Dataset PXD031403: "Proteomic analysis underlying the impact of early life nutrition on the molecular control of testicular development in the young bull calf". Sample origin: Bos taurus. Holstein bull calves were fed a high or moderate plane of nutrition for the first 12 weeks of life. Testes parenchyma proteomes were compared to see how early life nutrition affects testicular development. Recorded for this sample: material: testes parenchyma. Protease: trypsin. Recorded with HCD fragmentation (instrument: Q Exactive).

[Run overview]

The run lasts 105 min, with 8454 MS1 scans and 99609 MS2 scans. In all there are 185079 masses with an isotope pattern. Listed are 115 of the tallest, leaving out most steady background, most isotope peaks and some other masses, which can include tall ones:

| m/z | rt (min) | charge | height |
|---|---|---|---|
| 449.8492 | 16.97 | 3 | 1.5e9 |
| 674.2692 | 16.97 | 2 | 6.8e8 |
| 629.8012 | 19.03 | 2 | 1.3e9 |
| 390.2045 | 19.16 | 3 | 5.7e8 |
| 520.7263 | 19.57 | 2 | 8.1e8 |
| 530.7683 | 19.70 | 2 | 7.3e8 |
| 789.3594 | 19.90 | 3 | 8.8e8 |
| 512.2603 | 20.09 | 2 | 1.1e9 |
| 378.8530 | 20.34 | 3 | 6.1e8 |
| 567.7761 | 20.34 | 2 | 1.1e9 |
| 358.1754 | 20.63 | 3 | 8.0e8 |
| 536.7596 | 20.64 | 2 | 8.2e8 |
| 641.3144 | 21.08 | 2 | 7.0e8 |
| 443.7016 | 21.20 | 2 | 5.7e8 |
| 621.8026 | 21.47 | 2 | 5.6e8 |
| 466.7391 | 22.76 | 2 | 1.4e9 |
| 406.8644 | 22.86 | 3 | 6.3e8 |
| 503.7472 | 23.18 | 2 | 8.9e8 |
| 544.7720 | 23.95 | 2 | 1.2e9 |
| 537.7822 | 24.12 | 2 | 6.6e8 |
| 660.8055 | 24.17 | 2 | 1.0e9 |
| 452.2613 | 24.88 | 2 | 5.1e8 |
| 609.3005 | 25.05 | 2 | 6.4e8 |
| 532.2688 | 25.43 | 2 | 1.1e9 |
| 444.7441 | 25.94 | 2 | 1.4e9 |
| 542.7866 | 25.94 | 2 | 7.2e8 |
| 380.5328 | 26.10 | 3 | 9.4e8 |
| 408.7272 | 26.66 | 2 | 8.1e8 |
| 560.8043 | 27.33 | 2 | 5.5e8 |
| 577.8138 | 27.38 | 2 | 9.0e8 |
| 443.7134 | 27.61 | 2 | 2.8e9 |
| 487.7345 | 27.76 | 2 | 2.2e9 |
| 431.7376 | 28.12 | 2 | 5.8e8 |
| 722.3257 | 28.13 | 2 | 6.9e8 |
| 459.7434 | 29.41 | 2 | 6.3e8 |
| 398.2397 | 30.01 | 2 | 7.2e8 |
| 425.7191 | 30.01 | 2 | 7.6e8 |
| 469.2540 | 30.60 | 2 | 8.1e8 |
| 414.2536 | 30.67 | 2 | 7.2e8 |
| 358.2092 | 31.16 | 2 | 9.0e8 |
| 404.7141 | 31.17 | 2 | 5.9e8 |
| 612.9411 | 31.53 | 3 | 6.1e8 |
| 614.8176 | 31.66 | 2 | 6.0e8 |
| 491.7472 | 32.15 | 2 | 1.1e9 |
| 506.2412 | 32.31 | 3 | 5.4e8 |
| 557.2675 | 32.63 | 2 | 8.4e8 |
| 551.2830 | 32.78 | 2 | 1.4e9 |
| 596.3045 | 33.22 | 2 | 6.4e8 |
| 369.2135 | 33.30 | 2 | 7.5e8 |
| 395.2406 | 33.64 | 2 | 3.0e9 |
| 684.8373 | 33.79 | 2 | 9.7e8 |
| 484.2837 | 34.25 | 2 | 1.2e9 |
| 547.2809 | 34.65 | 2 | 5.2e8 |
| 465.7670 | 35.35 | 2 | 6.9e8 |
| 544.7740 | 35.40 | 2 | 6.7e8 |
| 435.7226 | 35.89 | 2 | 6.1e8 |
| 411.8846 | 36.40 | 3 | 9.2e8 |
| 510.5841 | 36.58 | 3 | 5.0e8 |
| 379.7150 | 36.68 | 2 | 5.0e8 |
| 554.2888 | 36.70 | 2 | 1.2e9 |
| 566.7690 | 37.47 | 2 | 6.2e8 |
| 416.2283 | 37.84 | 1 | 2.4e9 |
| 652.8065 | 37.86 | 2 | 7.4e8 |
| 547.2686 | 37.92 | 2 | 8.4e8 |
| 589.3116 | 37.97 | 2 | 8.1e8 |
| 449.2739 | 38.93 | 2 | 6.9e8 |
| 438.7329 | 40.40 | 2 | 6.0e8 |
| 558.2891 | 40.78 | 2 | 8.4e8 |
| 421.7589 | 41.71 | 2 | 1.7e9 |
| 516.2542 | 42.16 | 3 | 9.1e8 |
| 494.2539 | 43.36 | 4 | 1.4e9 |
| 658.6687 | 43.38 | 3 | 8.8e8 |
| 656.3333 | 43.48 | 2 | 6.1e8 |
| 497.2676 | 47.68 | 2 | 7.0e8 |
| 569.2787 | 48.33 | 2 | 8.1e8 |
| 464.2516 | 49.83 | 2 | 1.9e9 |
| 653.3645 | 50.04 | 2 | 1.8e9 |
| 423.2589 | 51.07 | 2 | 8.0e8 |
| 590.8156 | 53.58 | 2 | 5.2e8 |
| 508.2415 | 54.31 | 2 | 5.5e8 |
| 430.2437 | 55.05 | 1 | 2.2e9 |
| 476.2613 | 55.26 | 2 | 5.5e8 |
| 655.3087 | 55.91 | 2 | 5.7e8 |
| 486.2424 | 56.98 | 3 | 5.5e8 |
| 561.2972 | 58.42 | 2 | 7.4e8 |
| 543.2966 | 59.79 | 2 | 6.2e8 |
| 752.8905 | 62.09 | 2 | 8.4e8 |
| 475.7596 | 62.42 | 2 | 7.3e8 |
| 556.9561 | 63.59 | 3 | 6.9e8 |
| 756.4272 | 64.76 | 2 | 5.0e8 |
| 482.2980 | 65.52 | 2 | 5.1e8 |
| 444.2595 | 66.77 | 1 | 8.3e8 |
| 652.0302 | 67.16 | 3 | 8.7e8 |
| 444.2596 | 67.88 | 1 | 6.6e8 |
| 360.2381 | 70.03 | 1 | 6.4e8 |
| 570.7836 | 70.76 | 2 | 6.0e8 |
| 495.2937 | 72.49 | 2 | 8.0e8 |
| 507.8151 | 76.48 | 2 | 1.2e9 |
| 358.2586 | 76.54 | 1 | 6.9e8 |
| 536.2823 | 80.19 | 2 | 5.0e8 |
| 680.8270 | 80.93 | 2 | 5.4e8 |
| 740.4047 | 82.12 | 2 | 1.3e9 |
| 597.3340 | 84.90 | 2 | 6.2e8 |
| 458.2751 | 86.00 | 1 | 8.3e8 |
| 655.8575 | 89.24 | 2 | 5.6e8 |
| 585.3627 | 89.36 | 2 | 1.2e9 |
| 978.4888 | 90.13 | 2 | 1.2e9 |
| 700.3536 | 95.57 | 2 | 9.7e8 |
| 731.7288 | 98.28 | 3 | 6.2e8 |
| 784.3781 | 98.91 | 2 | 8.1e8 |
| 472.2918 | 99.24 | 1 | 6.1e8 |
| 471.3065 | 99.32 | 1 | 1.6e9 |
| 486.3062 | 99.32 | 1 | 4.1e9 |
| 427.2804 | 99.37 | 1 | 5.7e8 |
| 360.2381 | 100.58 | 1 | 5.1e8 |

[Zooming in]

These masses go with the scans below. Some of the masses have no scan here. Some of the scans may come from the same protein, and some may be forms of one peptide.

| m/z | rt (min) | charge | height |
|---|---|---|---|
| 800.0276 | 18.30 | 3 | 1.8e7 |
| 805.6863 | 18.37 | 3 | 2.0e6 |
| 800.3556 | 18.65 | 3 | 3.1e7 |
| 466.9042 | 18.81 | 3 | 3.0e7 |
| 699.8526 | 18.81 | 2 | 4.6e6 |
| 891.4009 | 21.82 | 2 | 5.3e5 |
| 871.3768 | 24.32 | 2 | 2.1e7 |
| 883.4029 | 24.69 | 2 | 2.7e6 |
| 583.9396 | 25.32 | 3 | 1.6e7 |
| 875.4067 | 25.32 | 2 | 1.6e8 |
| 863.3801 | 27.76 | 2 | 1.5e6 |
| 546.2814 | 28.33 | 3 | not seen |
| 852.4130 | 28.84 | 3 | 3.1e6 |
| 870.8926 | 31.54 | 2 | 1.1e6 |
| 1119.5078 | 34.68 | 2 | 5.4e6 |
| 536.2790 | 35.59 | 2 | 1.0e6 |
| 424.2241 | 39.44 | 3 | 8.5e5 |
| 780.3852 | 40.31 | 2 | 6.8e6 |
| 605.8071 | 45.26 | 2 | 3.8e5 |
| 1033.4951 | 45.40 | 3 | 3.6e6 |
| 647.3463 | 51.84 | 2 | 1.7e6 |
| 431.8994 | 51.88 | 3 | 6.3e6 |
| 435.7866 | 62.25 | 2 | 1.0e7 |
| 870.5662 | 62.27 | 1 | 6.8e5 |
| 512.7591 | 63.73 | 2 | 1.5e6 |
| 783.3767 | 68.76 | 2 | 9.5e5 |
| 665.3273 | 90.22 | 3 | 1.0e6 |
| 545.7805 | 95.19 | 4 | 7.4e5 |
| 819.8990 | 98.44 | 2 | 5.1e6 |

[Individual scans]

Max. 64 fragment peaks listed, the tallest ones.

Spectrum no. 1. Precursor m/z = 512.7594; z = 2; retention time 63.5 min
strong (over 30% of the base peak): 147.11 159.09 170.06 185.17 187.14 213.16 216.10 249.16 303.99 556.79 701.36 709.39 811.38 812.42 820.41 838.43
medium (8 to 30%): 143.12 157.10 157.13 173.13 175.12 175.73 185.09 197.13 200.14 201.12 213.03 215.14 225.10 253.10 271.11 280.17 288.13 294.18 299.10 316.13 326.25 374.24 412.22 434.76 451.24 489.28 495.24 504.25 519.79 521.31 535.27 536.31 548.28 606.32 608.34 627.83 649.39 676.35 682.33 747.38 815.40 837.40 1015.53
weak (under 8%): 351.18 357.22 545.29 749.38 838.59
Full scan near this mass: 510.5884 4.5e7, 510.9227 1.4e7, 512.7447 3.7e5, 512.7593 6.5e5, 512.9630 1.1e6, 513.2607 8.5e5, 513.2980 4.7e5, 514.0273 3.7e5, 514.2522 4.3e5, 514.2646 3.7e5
Peak identities:
* 147.11 = y_1
* 374.24 = y_3
* 521.31 = y_4
* 608.34 = y_5
* 709.39 = y_6
* 838.43 = y_7
* 316.13 = b_2
* 357.22 = y_3-17
* 288.13 = a_2
* 504.25 = prec-17^2
* 159.09 = imm(W)
Best hit: WETSFNLK (near certain)
Further peaks fit a co-eluting peptide: IVIVPSLNPDGREK [z=3] - b_2 213.16, b_3 326.25, y_4 489.28, y_6 701.36, y_7 815.40, y_9 1015.53

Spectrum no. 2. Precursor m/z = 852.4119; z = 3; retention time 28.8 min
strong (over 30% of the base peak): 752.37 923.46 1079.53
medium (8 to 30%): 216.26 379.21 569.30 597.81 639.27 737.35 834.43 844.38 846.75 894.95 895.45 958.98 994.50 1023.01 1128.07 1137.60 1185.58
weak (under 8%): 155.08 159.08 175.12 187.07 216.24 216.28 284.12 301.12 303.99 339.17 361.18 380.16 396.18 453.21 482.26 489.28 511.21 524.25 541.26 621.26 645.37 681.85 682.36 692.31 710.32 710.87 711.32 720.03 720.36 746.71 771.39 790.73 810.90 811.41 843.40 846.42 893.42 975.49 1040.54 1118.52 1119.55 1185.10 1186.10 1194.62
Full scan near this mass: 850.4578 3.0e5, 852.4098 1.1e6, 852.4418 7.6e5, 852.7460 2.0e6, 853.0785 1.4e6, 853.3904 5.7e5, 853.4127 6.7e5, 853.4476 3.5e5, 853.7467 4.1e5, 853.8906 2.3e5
Peak identities:
* 175.12 = y_1
* 361.18 = y_3
* 489.28 = y_4
* 645.37 = y_6
* 1040.54 = y_10
* 1137.60 = y_11
* 569.30 = y_11^2
* 1194.62 = y_12
* 597.81 = y_12^2
* 681.85 = y_14^2
* 810.90 = y_18^2
* 846.42 = y_19^2
* 894.95 = y_20^2
* 923.46 = y_21^2
* 958.98 = y_22^2
* 994.50 = y_23^2
* 1023.01 = y_24^2
* 1079.53 = y_25^2
* 1128.07 = y_26^2
* 771.39 = y_27^3
* 1185.10 = y_28^2
* 187.07 = b_2
* 301.12 = b_4
* 511.21 = b_6
* 639.27 = b_8
* 1119.55 = y_26-17^2
* 380.16 = b_5-18
* 621.26 = b_8-18
* 159.08 = a_2
* 155.08 = internal-GP
* 339.17 = internal-PP[Oxidation]GA
* 396.18 = internal-P[Oxidation]GPQ
* 453.21 = internal-P[Oxidation]GPQG
* 811.41 = y_18^2+i
* 895.45 = y_20^2+i
Best hit: GEGGPP[Oxidation]GAAGPAGGSGPAGPP[Oxidation]GPQGVKGER (likely)

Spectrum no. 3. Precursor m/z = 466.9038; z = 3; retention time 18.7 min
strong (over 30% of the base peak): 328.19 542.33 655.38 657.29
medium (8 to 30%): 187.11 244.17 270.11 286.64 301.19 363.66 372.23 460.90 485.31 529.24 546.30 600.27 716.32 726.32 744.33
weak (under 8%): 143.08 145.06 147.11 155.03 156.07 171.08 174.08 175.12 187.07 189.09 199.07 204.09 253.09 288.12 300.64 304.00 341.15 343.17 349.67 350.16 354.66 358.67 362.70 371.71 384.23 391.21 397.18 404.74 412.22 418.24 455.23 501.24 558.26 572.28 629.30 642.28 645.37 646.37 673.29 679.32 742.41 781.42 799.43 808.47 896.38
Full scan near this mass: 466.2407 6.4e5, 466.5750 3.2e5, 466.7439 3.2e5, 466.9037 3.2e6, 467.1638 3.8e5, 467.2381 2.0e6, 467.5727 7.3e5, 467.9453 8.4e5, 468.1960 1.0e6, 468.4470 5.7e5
Peak identities:
* 147.11 = y_1
* 244.17 = y_2
* 301.19 = y_3
* 372.23 = y_4
* 485.31 = y_5
* 542.33 = y_6
* 655.38 = y_7
* 328.19 = y_7^2
* 742.41 = y_8
* 371.71 = y_8^2
* 799.43 = y_9
* 187.07 = b_2
* 343.17 = b_3
* 529.24 = b_5
* 600.27 = b_6
* 300.64 = b_6^2
* 657.29 = b_7
* 744.33 = b_8
* 362.70 = y_8-18^2
* 781.42 = y_9-18
* 391.21 = y_9-18^2
* 726.32 = b_8-18
* 363.66 = b_8-18^2
* 896.38 = b_10-18
* 501.24 = a_5
* 572.28 = a_6
* 629.30 = a_7
* 460.90 = prec-18^3
* 143.08 = internal-P[Oxidation]G-28
* 145.06 = internal-GS
* 171.08 = internal-P[Oxidation]G
* 412.22 = internal-P[Oxidation]GIAG
Best hit: GERGEAGSP[Oxidation]GIAGPK (very likely)

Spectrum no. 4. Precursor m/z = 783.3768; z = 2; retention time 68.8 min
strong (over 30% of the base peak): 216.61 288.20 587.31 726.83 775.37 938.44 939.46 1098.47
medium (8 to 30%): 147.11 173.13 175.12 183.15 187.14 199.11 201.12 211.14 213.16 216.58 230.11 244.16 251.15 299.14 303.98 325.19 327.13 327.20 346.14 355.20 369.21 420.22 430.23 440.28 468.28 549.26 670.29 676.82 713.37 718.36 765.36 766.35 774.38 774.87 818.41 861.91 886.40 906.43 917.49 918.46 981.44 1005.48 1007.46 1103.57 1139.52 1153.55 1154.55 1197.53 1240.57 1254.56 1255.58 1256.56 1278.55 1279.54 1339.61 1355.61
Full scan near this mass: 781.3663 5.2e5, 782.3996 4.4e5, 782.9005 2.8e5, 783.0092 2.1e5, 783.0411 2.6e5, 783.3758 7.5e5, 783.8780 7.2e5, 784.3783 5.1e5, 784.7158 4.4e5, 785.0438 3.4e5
Peak identities:
* 175.12 = y_1
* 288.20 = y_2
* 587.31 = y_5
* 718.36 = y_6
* 775.37 = y_7
* 938.44 = y_8
* 1098.47 = y_9
* 1197.53 = y_10
* 1254.56 = y_11
* 1355.61 = y_12
* 726.83 = y_13^2
* 211.14 = b_2
* 369.21 = b_4
* 468.28 = b_5
* 1278.55 = b_12
* 183.15 = a_2
* 440.28 = a_5
* 774.38 = prec-18^2
* 774.87 = prec-17^2
* 199.11 = internal-PT
* 355.20 = internal-PTGV
Best hit: LPTGVC[Carbamidomethyl]YGMPSDLR (near certain)

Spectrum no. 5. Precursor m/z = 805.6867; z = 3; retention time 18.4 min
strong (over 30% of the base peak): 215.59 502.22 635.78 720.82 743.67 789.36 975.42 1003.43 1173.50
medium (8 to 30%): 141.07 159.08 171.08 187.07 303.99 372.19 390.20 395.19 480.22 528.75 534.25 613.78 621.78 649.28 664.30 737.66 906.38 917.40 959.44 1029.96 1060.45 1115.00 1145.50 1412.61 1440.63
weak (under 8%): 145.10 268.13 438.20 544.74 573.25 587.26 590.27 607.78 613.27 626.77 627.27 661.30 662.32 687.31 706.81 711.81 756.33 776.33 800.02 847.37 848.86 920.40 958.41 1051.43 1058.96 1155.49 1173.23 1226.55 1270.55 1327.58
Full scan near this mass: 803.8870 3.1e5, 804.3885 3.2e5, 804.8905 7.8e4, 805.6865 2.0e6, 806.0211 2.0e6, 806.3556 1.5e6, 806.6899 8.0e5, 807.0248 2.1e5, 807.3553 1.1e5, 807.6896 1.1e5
Peak identities:
* 1003.43 = y_11
* 502.22 = y_11^2
* 1060.45 = y_12
* 1173.50 = y_13
* 587.26 = y_13^2
* 1270.55 = y_14
* 635.78 = y_14^2
* 1327.58 = y_15
* 664.30 = y_15^2
* 1440.63 = y_16
* 720.82 = y_16^2
* 756.33 = y_17^2
* 917.40 = y_21^2
* 1029.96 = y_23^2
* 1115.00 = y_25^2
* 743.67 = y_25^3
* 187.07 = b_2
* 776.33 = b_8
* 847.37 = b_9
* 975.42 = b_11
* 544.74 = b_12^2
* 1145.50 = b_13
* 573.25 = b_13^2
* 621.78 = b_14^2
* 1412.61 = b_16
* 706.81 = b_16^2
* 1155.49 = y_13-18
* 626.77 = y_14-18^2
* 627.27 = y_14-17^2
* 711.81 = y_16-18^2
* 958.41 = b_11-17
* 613.27 = b_14-17^2
* 159.08 = a_2
* 171.08 = internal-P[Oxidation]G
* 268.13 = internal-P[Oxidation]GP
* 438.20 = internal-P[Oxidation]GPP[Oxidation]G
Best hit: GEP[Oxidation]GPQGHAGAP[Oxidation]GPP[Oxidation]GP[Oxidation]P[Oxidation]GSDGSP[Oxidation]GGK (toss-up)

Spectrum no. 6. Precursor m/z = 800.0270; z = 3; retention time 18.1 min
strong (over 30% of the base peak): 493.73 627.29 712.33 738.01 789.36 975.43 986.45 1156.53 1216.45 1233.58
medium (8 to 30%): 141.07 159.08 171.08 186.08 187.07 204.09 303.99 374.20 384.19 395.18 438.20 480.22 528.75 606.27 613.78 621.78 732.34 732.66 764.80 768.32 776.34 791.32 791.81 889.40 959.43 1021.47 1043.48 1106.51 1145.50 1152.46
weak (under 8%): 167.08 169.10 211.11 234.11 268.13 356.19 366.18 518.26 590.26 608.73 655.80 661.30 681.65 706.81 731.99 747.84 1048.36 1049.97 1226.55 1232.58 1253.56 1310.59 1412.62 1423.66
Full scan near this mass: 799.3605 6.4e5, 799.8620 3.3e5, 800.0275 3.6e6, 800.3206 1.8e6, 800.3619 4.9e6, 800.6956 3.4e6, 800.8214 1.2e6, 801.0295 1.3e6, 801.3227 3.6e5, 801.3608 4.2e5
Peak identities:
* 374.20 = y_4
* 518.26 = y_6
* 889.40 = y_10
* 986.45 = y_11
* 493.73 = y_11^2
* 1043.48 = y_12
* 1156.53 = y_13
* 1253.56 = y_14
* 627.29 = y_14^2
* 1310.59 = y_15
* 655.80 = y_15^2
* 1423.66 = y_16
* 712.33 = y_16^2
* 747.84 = y_17^2
* 1021.47 = y_23^2
* 1049.97 = y_24^2
* 1106.51 = y_25^2
* 738.01 = y_25^3
* 187.07 = b_2
* 975.43 = b_11
* 1145.50 = b_13
* 621.78 = b_14^2
* 1412.62 = b_16
* 706.81 = b_16^2
* 356.19 = y_4-18
* 159.08 = a_2
* 171.08 = internal-P[Oxidation]G
* 211.11 = internal-PP[Oxidation]
* 268.13 = internal-P[Oxidation]GP
* 438.20 = internal-P[Oxidation]GPP[Oxidation]G
* 590.26 = internal-P[Oxidation]GPQGH
Best hit: GEP[Oxidation]GPQGHAGAP[Oxidation]GPP[Oxidation]GPP[Oxidation]GSNGSP[Oxidation]GGK (likely)

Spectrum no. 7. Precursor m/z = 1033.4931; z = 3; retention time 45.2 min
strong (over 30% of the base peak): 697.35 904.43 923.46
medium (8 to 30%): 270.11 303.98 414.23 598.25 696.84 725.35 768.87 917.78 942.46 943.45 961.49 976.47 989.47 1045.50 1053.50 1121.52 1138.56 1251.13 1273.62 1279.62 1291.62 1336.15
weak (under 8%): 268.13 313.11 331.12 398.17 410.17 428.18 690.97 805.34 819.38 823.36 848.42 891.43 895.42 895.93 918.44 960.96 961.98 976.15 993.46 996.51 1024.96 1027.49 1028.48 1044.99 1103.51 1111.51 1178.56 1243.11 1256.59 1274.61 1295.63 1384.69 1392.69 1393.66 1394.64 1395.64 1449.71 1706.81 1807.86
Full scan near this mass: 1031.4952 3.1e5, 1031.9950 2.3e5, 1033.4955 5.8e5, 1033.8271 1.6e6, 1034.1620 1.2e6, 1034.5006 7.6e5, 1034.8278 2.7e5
Peak identities:
* 414.23 = y_4
* 697.35 = y_7
* 996.51 = y_10
* 1295.63 = y_13
* 1392.69 = y_14
* 696.84 = y_14^2
* 1449.71 = y_15
* 725.35 = y_15^2
* 768.87 = y_16^2
* 819.38 = y_17^2
* 1807.86 = y_19
* 904.43 = y_19^2
* 960.96 = y_20^2
* 989.47 = y_21^2
* 1053.50 = y_22^2
* 1138.56 = y_24^2
* 1251.13 = y_26^2
* 1279.62 = y_27^2
* 1336.15 = y_28^2
* 1384.69 = y_29^2
* 942.46 = y_30^3
* 976.15 = y_31^3
* 331.12 = b_4
* 428.18 = b_5
* 598.25 = b_7
* 823.36 = b_9
* 993.46 = b_11
* 1121.52 = b_12
* 1178.56 = b_13
* 1291.62 = b_14
* 1706.81 = b_19
* 895.42 = y_19-18^2
* 1044.99 = y_22-17^2
* 313.11 = b_4-18
* 410.17 = b_5-18
* 805.34 = b_9-18
* 1103.51 = b_12-18
* 1273.62 = b_14-18
* 1274.61 = b_14-17
* 1027.49 = prec-18^3
* 268.13 = internal-GPP[Oxidation]
* 1045.50 = y_22-17^2+i
Best hit: GDTGPP[Oxidation]GPQGLQGLP[Oxidation]GTSGPP[Oxidation]GENGKPGEP[Oxidation]GPK (likely)

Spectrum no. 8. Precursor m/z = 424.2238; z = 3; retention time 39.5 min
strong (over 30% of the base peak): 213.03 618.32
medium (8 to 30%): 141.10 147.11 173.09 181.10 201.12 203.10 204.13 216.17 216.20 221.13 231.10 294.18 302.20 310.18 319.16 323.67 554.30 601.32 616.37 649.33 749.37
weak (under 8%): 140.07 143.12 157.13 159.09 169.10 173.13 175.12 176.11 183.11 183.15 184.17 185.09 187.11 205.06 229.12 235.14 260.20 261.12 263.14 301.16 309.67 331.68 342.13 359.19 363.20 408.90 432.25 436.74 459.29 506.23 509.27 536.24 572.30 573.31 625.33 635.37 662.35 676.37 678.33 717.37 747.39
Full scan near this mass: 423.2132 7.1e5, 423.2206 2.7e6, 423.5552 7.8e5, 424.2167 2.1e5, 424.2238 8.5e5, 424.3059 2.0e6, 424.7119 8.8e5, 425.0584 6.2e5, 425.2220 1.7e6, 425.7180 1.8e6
Peak identities: none made
Best hit: no reliable match

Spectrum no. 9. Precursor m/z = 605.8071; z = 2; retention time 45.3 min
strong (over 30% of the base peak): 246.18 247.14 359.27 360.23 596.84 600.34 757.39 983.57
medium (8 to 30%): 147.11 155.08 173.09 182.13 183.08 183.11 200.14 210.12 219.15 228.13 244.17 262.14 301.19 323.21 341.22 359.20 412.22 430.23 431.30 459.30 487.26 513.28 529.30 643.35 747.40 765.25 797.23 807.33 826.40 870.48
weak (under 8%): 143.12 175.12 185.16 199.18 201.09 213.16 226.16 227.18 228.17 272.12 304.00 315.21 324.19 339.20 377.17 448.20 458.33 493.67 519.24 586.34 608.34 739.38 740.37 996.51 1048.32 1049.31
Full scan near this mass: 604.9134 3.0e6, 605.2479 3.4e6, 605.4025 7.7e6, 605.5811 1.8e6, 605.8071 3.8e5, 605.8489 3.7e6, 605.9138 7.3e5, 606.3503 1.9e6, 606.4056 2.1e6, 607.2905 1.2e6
Peak identities:
* 175.12 = y_1
* 739.38 = y_6
* 826.40 = y_7
* 996.51 = y_9
* 272.12 = b_3
Best hit: VDGISTTFSQR (very likely)
Further peaks fit a co-eluting peptide: QVLLNGVQPSR [z=2] - b_2 228.13, b_3 341.22, y_3 359.20, y_4 487.26, y_6 643.35, y_7 757.39, y_8 870.48, y_9 983.57

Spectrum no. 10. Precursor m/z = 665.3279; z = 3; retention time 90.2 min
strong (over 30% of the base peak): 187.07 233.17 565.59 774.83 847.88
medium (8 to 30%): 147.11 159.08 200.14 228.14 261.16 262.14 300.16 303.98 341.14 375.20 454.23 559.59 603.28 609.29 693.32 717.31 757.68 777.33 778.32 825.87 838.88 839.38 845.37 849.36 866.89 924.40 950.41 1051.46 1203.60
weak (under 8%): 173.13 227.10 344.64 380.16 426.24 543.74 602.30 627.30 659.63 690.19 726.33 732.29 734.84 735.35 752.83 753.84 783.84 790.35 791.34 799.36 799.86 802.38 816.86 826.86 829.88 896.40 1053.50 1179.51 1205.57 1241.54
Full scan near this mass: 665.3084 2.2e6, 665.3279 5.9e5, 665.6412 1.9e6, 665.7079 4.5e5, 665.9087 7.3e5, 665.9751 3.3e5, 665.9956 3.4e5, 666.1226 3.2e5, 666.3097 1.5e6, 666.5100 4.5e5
Peak identities: none made
Best hit: unknown

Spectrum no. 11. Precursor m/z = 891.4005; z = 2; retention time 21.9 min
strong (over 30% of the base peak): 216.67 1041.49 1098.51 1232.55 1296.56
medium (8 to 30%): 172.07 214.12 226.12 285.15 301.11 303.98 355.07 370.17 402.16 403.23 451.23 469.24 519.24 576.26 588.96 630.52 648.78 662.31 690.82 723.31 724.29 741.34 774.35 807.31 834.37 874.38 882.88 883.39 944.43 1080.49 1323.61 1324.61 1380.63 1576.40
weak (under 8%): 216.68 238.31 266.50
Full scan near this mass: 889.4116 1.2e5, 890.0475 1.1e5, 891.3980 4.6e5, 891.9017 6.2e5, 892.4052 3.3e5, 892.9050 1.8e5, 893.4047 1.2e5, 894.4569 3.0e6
Peak identities:
* 519.24 = y_5
* 576.26 = y_6
* 774.35 = y_8
* 944.43 = y_10
* 1041.49 = y_11
* 1098.51 = y_12
* 1323.61 = y_14
* 662.31 = y_14^2
* 1380.63 = y_15
* 690.82 = y_15^2
* 741.34 = y_16^2
* 834.37 = y_18^2
* 172.07 = b_2
* 301.11 = b_3
* 402.16 = b_4
* 1080.49 = y_12-18
* 723.31 = b_8-18
* 724.29 = b_8-17
* 882.88 = prec-17^2
* 226.12 = internal-PQ
* 1324.61 = y_14+i
Best hit: NGETGPQGPP[Oxidation]GPTGP[Oxidation]SGDK (likely)

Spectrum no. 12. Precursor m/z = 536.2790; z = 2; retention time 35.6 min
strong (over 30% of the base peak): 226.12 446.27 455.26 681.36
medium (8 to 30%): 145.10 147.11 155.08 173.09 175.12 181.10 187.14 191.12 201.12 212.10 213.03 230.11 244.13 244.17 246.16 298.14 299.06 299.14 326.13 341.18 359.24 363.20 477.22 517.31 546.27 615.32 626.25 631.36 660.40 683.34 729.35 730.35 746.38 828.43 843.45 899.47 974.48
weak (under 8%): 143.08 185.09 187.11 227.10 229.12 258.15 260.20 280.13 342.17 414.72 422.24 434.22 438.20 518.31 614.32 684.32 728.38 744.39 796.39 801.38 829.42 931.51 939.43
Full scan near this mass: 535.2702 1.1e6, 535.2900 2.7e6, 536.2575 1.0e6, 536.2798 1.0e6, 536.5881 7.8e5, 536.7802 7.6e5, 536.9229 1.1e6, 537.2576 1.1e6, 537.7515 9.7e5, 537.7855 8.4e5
Peak identities:
* 147.11 = y_1
* 244.17 = y_2
* 455.26 = y_4
* 681.36 = y_6
* 341.18 = y_6^2
* 828.43 = y_7
* 414.72 = y_7^2
* 899.47 = y_8
* 173.09 = b_2
* 244.13 = b_3
* 155.08 = b_2-18
* 226.12 = b_3-18
* 145.10 = a_2
* 212.10 = internal-PN
* 227.10 = internal-PE
Best hit: ATAFPEPNPK (near certain)

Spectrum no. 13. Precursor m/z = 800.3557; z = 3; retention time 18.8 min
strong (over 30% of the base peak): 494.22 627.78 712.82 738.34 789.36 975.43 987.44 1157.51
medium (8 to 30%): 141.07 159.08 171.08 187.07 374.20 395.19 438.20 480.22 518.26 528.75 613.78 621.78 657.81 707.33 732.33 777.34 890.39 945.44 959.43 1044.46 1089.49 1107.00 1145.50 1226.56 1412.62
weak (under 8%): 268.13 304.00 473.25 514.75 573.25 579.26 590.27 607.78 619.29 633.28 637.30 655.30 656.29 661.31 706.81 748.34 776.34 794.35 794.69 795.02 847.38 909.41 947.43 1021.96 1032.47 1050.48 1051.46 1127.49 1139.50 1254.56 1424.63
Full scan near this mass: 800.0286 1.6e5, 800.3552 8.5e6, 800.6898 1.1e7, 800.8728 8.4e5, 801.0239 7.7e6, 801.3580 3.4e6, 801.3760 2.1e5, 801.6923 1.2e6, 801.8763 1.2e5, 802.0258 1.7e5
Peak identities:
* 374.20 = y_4
* 518.26 = y_6
* 633.28 = y_7
* 777.34 = y_9
* 890.39 = y_10
* 987.44 = y_11
* 494.22 = y_11^2
* 1044.46 = y_12
* 1157.51 = y_13
* 579.26 = y_13^2
* 1254.56 = y_14
* 627.78 = y_14^2
* 656.29 = y_15^2
* 1424.63 = y_16
* 712.82 = y_16^2
* 748.34 = y_17^2
* 909.41 = y_21^2
* 1021.96 = y_23^2
* 1050.48 = y_24^2
* 1107.00 = y_25^2
* 738.34 = y_25^3
* 187.07 = b_2
* 776.34 = b_8
* 847.38 = b_9
* 975.43 = b_11
* 1145.50 = b_13
* 573.25 = b_13^2
* 621.78 = b_14^2
* 1412.62 = b_16
* 706.81 = b_16^2
* 1139.50 = y_13-18
* 1127.49 = b_13-18
* 159.08 = a_2
* 947.43 = a_11
* 794.35 = prec-18^3
* 171.08 = internal-P[Oxidation]G
* 268.13 = internal-P[Oxidation]GP
* 438.20 = internal-P[Oxidation]GPP[Oxidation]G
* 590.27 = internal-P[Oxidation]GPQGH
Best hit: GEP[Oxidation]GPQGHAGAP[Oxidation]GPP[Oxidation]GPP[Oxidation]GSDGSP[Oxidation]GGK (likely)

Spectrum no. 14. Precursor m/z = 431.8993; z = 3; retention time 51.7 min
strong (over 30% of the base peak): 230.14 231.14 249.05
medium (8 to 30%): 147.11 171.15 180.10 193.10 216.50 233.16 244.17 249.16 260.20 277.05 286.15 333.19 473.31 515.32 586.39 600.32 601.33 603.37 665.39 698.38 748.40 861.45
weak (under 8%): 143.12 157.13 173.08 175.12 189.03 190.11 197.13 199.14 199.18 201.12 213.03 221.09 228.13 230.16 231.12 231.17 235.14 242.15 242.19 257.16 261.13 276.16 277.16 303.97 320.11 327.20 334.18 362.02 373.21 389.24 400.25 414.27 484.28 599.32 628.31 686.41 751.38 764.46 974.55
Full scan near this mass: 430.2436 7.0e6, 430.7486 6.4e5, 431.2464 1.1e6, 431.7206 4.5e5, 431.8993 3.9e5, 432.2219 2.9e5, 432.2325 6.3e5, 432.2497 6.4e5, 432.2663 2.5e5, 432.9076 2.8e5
Peak identities:
* 147.11 = y_1
* 484.28 = y_4
* 599.32 = y_5
* 698.38 = y_6
* 861.45 = y_7
Best hit: VGYIYVDHLSK (very likely)

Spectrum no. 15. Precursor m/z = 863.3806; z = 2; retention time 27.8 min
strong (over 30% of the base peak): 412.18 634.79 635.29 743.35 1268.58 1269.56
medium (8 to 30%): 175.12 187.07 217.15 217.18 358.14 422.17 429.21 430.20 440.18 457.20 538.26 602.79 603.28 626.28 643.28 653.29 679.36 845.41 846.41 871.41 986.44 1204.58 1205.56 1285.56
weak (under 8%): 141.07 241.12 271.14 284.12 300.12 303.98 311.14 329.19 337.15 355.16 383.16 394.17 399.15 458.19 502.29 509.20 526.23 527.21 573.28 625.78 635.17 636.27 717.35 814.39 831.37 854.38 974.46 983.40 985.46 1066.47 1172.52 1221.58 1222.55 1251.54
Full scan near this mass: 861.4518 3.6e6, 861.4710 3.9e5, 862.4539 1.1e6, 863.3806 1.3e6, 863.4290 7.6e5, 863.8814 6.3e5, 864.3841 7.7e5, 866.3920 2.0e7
Peak identities:
* 175.12 = y_1
* 329.19 = y_3
* 573.28 = y_5
* 743.35 = y_7
* 814.39 = y_8
* 871.41 = y_9
* 986.44 = y_10
* 1172.52 = y_12
* 1269.56 = y_13
* 635.29 = y_13^2
* 187.07 = b_2
* 358.14 = b_4
* 457.20 = b_5
* 983.40 = b_11
* 1205.56 = y_13-64
* 1251.54 = y_13-18
* 603.28 = y_13-64^2
* 626.28 = y_13-18^2
* 440.18 = b_5-17
* 429.21 = a_5
* 854.38 = prec-18^2
* 271.14 = internal-NGV
* 284.12 = internal-PGE
* 399.15 = internal-PGED
* 527.21 = internal-PGEDGA
Best hit: GENGVPGEDGAP[Oxidation]GPM[Oxidation]GPR (toss-up); GENGVPGEDGAP[Oxidation]GP[Oxidation]MGPR (long shot); GENGVPGEDGAP[Oxidation]GPMGP[Oxidation]R (long shot)
These differ only in where the modification sits.

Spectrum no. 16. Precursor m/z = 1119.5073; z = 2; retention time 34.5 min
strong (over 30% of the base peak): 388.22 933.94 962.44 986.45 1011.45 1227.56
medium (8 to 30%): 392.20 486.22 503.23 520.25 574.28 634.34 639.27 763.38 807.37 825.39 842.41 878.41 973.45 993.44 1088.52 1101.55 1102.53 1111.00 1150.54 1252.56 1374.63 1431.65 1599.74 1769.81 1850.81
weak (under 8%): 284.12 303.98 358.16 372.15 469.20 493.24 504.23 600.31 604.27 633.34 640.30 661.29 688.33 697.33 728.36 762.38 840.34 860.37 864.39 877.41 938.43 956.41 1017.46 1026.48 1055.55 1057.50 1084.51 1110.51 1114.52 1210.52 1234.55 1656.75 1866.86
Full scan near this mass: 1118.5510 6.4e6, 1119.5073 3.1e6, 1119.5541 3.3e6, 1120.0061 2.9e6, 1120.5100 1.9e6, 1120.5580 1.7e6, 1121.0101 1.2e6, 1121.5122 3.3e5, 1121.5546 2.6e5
Peak identities:
* 388.22 = y_4
* 574.28 = y_6
* 688.33 = y_7
* 986.45 = y_10
* 1057.50 = y_11
* 1114.52 = y_12
* 1227.56 = y_13
* 1374.63 = y_14
* 1431.65 = y_15
* 1599.74 = y_17
* 1656.75 = y_18
* 1769.81 = y_19
* 1866.86 = y_20
* 933.94 = y_20^2
* 962.44 = y_21^2
* 1026.48 = y_22^2
* 372.15 = b_4
* 469.20 = b_5
* 639.27 = b_7
* 807.37 = b_9
* 864.39 = b_10
* 1011.45 = b_11
* 1252.56 = b_14
* 1850.81 = b_20
* 1017.46 = y_22-18^2
* 993.44 = b_11-18
* 1234.55 = b_14-18
* 1110.51 = prec-18^2
* 1111.00 = prec-17^2
* 493.24 = internal-PP[Oxidation]GPAG
Best hit: GEQGPP[Oxidation]GPAGFP[Oxidation]GAP[Oxidation]GQNGEP[Oxidation]GAK (likely)

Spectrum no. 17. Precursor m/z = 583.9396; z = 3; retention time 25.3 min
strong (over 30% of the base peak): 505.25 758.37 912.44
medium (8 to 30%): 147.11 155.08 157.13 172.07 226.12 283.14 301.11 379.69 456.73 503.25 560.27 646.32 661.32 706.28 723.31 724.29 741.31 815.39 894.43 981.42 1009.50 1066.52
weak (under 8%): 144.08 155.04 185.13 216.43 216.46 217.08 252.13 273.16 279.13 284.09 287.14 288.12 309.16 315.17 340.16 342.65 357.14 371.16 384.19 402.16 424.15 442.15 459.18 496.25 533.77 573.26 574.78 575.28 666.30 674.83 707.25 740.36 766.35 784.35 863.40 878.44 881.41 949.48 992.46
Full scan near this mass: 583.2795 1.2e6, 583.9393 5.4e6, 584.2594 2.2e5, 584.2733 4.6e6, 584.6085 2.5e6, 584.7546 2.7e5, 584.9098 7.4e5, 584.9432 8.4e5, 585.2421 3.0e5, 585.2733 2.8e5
Peak identities:
* 147.11 = y_1
* 503.25 = y_5
* 560.27 = y_6
* 661.32 = y_7
* 758.37 = y_8
* 379.69 = y_8^2
* 815.39 = y_9
* 912.44 = y_10
* 456.73 = y_10^2
* 1009.50 = y_11
* 505.25 = y_11^2
* 1066.52 = y_12
* 533.77 = y_12^2
* 646.32 = y_14^2
* 674.83 = y_15^2
* 172.07 = b_2
* 301.11 = b_3
* 402.16 = b_4
* 459.18 = b_5
* 741.31 = b_8
* 740.36 = y_8-18
* 894.43 = y_10-18
* 496.25 = y_11-18^2
* 155.04 = b_2-17
* 284.09 = b_3-17
* 442.15 = b_5-17
* 723.31 = b_8-18
* 724.29 = b_8-17
* 144.08 = a_2
* 155.08 = internal-GP
* 226.12 = internal-PQ
* 252.13 = internal-GPP
* 283.14 = internal-GPQ
* 288.12 = internal-GET
* 309.16 = internal-GPPG
* 340.16 = internal-GPQG
* 357.14 = internal-PSGD
Best hit: NGETGPQGPPGPTGPSGDK (near certain)

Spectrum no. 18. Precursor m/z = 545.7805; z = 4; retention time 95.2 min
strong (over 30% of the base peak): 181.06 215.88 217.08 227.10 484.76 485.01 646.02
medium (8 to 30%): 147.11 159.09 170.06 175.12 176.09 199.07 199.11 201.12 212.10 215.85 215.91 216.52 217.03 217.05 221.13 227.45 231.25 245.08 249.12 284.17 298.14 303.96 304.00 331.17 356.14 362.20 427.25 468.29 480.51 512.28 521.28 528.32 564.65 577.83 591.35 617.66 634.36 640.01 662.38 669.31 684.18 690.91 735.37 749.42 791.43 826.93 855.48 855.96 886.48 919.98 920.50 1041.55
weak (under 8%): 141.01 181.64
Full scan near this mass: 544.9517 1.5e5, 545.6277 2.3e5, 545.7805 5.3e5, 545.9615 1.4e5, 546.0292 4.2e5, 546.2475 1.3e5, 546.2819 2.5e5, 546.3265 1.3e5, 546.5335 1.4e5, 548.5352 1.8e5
Peak identities:
* 147.11 = y_1
* 284.17 = y_2
* 468.29 = y_4
* 1041.55 = y_9
* 521.28 = y_9^2
* 577.83 = y_10^2
* 634.36 = y_11^2
* 690.91 = y_12^2
* 855.48 = y_15^2
* 919.98 = y_16^2
* 646.02 = y_17^3
* 484.76 = y_17^4
* 245.08 = b_2
* 886.48 = y_8-18
* 512.28 = y_9-18^2
* 217.08 = a_2
* 356.14 = internal-EPE
* 669.31 = internal-PEEAEL
* 485.01 = y_17^4+i
Best hit: DEPEEAELILHDALHLAHK (near certain)

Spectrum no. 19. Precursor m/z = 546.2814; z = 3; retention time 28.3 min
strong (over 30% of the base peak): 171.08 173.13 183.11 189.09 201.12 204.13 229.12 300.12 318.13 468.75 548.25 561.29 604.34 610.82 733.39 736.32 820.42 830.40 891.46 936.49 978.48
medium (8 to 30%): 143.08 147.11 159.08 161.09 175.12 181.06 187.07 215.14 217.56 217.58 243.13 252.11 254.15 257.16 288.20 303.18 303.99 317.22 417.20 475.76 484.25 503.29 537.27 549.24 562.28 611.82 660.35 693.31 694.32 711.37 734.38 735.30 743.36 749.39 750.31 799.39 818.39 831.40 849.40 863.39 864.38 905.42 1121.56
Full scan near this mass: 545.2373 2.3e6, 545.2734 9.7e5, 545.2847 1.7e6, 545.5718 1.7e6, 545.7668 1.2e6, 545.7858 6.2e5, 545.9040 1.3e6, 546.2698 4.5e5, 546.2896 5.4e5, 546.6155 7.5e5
Peak identities:
* 147.11 = y_1
* 204.13 = y_2
* 317.22 = y_3
* 936.49 = y_8
* 468.75 = y_8^2
* 1121.56 = y_11
* 561.29 = y_11^2
* 610.82 = y_12^2
* 660.35 = y_13^2
* 189.09 = b_2
* 318.13 = b_3
* 417.20 = b_4
* 171.08 = b_2-18
* 300.12 = b_3-18
* 161.09 = a_2
Best hit: STEVVGGAPQHEQIGK (near certain)

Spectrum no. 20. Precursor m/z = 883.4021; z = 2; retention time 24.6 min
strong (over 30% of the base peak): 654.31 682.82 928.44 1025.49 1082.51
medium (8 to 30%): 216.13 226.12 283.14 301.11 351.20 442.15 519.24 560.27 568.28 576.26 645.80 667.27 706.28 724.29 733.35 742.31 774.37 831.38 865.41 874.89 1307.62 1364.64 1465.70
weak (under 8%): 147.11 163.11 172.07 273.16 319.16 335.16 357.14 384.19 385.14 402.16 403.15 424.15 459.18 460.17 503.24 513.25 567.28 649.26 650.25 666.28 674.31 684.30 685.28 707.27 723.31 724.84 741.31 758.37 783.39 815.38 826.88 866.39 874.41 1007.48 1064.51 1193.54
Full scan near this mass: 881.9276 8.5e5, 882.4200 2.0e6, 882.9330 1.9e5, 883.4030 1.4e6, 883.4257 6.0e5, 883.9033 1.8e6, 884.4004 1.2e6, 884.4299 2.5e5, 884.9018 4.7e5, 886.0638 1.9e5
Against scan 17, the neutral mass is about 15.99 Da heavier. Recurring here: that scan's b_4, b_5, b_8, y_1, y_5, y_6, y_8 and y_9. Moved by the same mass, divided by the ion's charge: that scan's y_10 to 928.44, y_11 to 1025.49, y_11^2 to 513.25, y_12 to 1082.51, y_14^2 to 654.31.
Peak identities:
* 147.11 = y_1
* 319.16 = y_3
* 503.24 = y_5
* 560.27 = y_6
* 758.37 = y_8
* 815.38 = y_9
* 928.44 = y_10
* 1025.49 = y_11
* 513.25 = y_11^2
* 1082.51 = y_12
* 1307.62 = y_14
* 654.31 = y_14^2
* 1364.64 = y_15
* 682.82 = y_15^2
* 1465.70 = y_16
* 733.35 = y_16^2
* 172.07 = b_2
* 301.11 = b_3
* 402.16 = b_4
* 459.18 = b_5
* 684.30 = b_7
* 741.31 = b_8
* 1007.48 = y_11-18
* 1064.51 = y_12-18
* 1193.54 = y_13-17
* 645.80 = y_14-17^2
* 674.31 = y_15-17^2
* 724.84 = y_16-17^2
* 385.14 = b_4-17
* 442.15 = b_5-17
* 666.28 = b_7-18
* 667.27 = b_7-17
* 723.31 = b_8-18
* 724.29 = b_8-17
* 874.89 = prec-17^2
* 226.12 = internal-PQ
* 283.14 = internal-GPQ
* 357.14 = internal-PSGD
* 384.19 = internal-TGPQ
Best hit: NGETGPQGPP[Oxidation]GPTGPSGDK (toss-up); NGETGPQGPPGPTGP[Oxidation]SGDK (long shot)
These differ only in where the modification sits.

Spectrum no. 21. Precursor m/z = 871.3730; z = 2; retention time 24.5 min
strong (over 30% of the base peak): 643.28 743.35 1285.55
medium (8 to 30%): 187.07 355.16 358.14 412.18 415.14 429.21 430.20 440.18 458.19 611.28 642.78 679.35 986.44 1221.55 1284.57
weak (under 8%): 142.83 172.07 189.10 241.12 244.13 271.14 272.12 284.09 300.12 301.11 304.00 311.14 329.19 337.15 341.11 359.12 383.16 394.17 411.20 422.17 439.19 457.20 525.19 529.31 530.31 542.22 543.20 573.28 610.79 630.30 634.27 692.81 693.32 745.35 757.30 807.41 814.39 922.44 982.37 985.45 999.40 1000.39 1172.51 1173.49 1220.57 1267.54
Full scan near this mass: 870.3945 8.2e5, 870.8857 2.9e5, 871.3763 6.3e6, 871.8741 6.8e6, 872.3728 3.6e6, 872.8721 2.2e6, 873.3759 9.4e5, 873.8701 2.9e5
Peak identities:
* 329.19 = y_3
* 573.28 = y_5
* 630.30 = y_6
* 743.35 = y_7
* 814.39 = y_8
* 986.44 = y_10
* 1172.51 = y_12
* 1285.55 = y_13
* 643.28 = y_13^2
* 692.81 = y_14^2
* 187.07 = b_2
* 301.11 = b_3
* 358.14 = b_4
* 457.20 = b_5
* 999.40 = b_11
* 679.35 = y_7-64
* 807.41 = y_9-64
* 922.44 = y_10-64
* 1221.55 = y_13-64
* 1267.54 = y_13-18
* 611.28 = y_13-64^2
* 634.27 = y_13-18^2
* 284.09 = b_3-17
* 341.11 = b_4-17
* 439.19 = b_5-18
* 440.18 = b_5-17
* 982.37 = b_11-17
* 429.21 = a_5
* 172.07 = internal-NG
* 271.14 = internal-NGV
* 300.12 = internal-P[Oxidation]GE
* 359.12 = internal-GEDG
* 415.14 = internal-P[Oxidation]GED
* 543.20 = internal-P[Oxidation]GEDGA
Best hit: GENGVP[Oxidation]GEDGAP[Oxidation]GPM[Oxidation]GPR (toss-up); GENGVP[Oxidation]GEDGAP[Oxidation]GP[Oxidation]MGPR (long shot); GENGVP[Oxidation]GEDGAP[Oxidation]GPMGP[Oxidation]R (long shot)
These differ only in where the modification sits.

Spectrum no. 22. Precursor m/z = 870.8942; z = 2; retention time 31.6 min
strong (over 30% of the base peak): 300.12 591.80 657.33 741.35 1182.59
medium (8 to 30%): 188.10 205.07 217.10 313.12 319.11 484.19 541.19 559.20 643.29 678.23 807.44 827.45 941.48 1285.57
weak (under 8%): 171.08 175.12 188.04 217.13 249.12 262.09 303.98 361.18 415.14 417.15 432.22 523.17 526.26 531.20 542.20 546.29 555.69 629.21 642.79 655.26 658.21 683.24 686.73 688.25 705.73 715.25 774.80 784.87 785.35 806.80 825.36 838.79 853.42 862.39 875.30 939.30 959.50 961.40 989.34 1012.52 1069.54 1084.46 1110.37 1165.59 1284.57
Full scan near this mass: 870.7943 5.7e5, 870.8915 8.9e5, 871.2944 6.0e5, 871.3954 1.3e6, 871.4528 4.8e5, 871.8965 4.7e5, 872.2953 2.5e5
Peak identities:
* 175.12 = y_1
* 361.18 = y_3
* 432.22 = y_4
* 657.33 = y_7
* 941.48 = y_10
* 1012.52 = y_11
* 1069.54 = y_12
* 1182.59 = y_13
* 591.80 = y_13^2
* 741.35 = y_16^2
* 784.87 = y_17^2
* 559.20 = b_6
* 1084.46 = b_12
* 526.26 = y_12-18^2
* 541.19 = b_6-18
* 171.08 = internal-P[Oxidation]G
* 300.12 = internal-P[Oxidation]GE
Best hit: DGSP[Oxidation]GEP[Oxidation]GANGLPGAAGER (likely)

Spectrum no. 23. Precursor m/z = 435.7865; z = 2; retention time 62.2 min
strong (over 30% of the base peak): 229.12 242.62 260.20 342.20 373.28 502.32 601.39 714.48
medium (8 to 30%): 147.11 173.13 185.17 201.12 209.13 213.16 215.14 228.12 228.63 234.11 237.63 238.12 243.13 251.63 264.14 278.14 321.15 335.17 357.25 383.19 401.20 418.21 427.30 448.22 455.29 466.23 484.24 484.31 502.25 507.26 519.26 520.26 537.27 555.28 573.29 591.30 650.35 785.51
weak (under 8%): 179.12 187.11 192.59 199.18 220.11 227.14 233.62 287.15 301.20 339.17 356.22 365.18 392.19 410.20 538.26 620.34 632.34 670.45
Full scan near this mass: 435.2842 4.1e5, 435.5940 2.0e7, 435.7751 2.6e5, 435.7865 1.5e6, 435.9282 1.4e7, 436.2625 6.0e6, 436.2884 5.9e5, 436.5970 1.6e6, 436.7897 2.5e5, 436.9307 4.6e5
Peak identities:
* 147.11 = y_1
* 260.20 = y_2
* 357.25 = y_3
* 670.45 = y_6
* 201.12 = b_2
* 173.13 = a_2
Best hit: VTVTIPLK (very likely)

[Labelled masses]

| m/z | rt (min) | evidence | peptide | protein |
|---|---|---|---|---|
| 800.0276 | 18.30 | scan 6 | GEP[Oxidation]GPQGHAGAP[Oxidation]GPP[Oxidation]GPP[Oxidation]GSNGSP[Oxidation]GGK (uncertain) | a variant or close relative of COL3A1, if the peptide is right |
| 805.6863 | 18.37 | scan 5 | GEP[Oxidation]GPQGHAGAP[Oxidation]GPP[Oxidation]GP[Oxidation]P[Oxidation]GSDGSP[Oxidation]GGK (only a guess) | COL3A1, if the peptide is right |
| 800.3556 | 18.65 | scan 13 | GEP[Oxidation]GPQGHAGAP[Oxidation]GPP[Oxidation]GPP[Oxidation]GSDGSP[Oxidation]GGK (uncertain) | COL3A1, if the peptide is right |
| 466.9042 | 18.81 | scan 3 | GERGEAGSP[Oxidation]GIAGPK | COL3A1 |
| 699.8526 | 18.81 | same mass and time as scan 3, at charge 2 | GERGEAGSP[Oxidation]GIAGPK | COL3A1 |
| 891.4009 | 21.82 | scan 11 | NGETGPQGPP[Oxidation]GPTGP[Oxidation]SGDK (uncertain) | COL3A1, if the peptide is right |
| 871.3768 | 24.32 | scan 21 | GENGVP[Oxidation]GEDGAP[Oxidation]GPM[Oxidation]GPR (uncertain) | COL3A1, if the peptide is right |
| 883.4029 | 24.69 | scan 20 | NGETGPQGPP[Oxidation]GPTGPSGDK (uncertain) | COL3A1, if the peptide is right |
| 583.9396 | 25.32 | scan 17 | NGETGPQGPPGPTGPSGDK | COL3A1 |
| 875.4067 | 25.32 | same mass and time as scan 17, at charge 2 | NGETGPQGPPGPTGPSGDK | COL3A1 |
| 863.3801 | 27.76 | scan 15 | GENGVPGEDGAP[Oxidation]GPM[Oxidation]GPR (uncertain) | COL3A1, if the peptide is right |
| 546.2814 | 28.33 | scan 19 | STEVVGGAPQHEQIGK | ITGA4 |
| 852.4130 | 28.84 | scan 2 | GEGGPP[Oxidation]GAAGPAGGSGPAGPP[Oxidation]GPQGVKGER (uncertain) | COL3A1, if the peptide is right |
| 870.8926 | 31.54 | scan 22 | DGSP[Oxidation]GEP[Oxidation]GANGLPGAAGER (uncertain) | COL3A1, if the peptide is right |
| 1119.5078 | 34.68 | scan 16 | GEQGPP[Oxidation]GPAGFP[Oxidation]GAP[Oxidation]GQNGEP[Oxidation]GAK (uncertain) | COL3A1, if the peptide is right |
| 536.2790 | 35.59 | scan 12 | ATAFPEPNPK | ITGA4 |
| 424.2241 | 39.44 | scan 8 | unlabelled | - |
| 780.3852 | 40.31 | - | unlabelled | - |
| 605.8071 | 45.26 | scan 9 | VDGISTTFSQR | ITGA4 |
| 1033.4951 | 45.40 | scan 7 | GDTGPP[Oxidation]GPQGLQGLP[Oxidation]GTSGPP[Oxidation]GENGKPGEP[Oxidation]GPK (uncertain) | COL3A1, if the peptide is right |
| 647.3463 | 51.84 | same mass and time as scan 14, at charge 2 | VGYIYVDHLSK | ITGA4 |
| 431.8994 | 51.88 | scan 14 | VGYIYVDHLSK | ITGA4 |
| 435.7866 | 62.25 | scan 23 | VTVTIPLK | ITGA4 |
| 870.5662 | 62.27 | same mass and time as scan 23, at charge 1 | VTVTIPLK | ITGA4 |
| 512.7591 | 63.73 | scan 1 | WETSFNLK | SERPINA5 |
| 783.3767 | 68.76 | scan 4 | LPTGVC[Carbamidomethyl]YGMPSDLR | ITGA4 |
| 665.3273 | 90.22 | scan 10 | unlabelled | - |
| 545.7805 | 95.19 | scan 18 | DEPEEAELILHDALHLAHK | TTC19 |
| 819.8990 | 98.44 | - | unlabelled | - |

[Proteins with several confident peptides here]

- Scans 3 and 17: 2 peptides of Collagen alpha-1(III) chain (COL3A1, P04258). These scans cover residues 291-305 and 455-473 of its 1049 residues. Scans 2, 5, 6, 7, 11, 13, 15, 16, 20, 21 and 22 may belong here too.
- Scans 4, 9, 12, 14, 19 and 23: 6 peptides of Integrin subunit alpha 4 (ITGA4, F1MEF6). These scans cover residues 160-173, 265-280, 407-417, 713-723, 764-771 and 940-949 of its 1033 residues.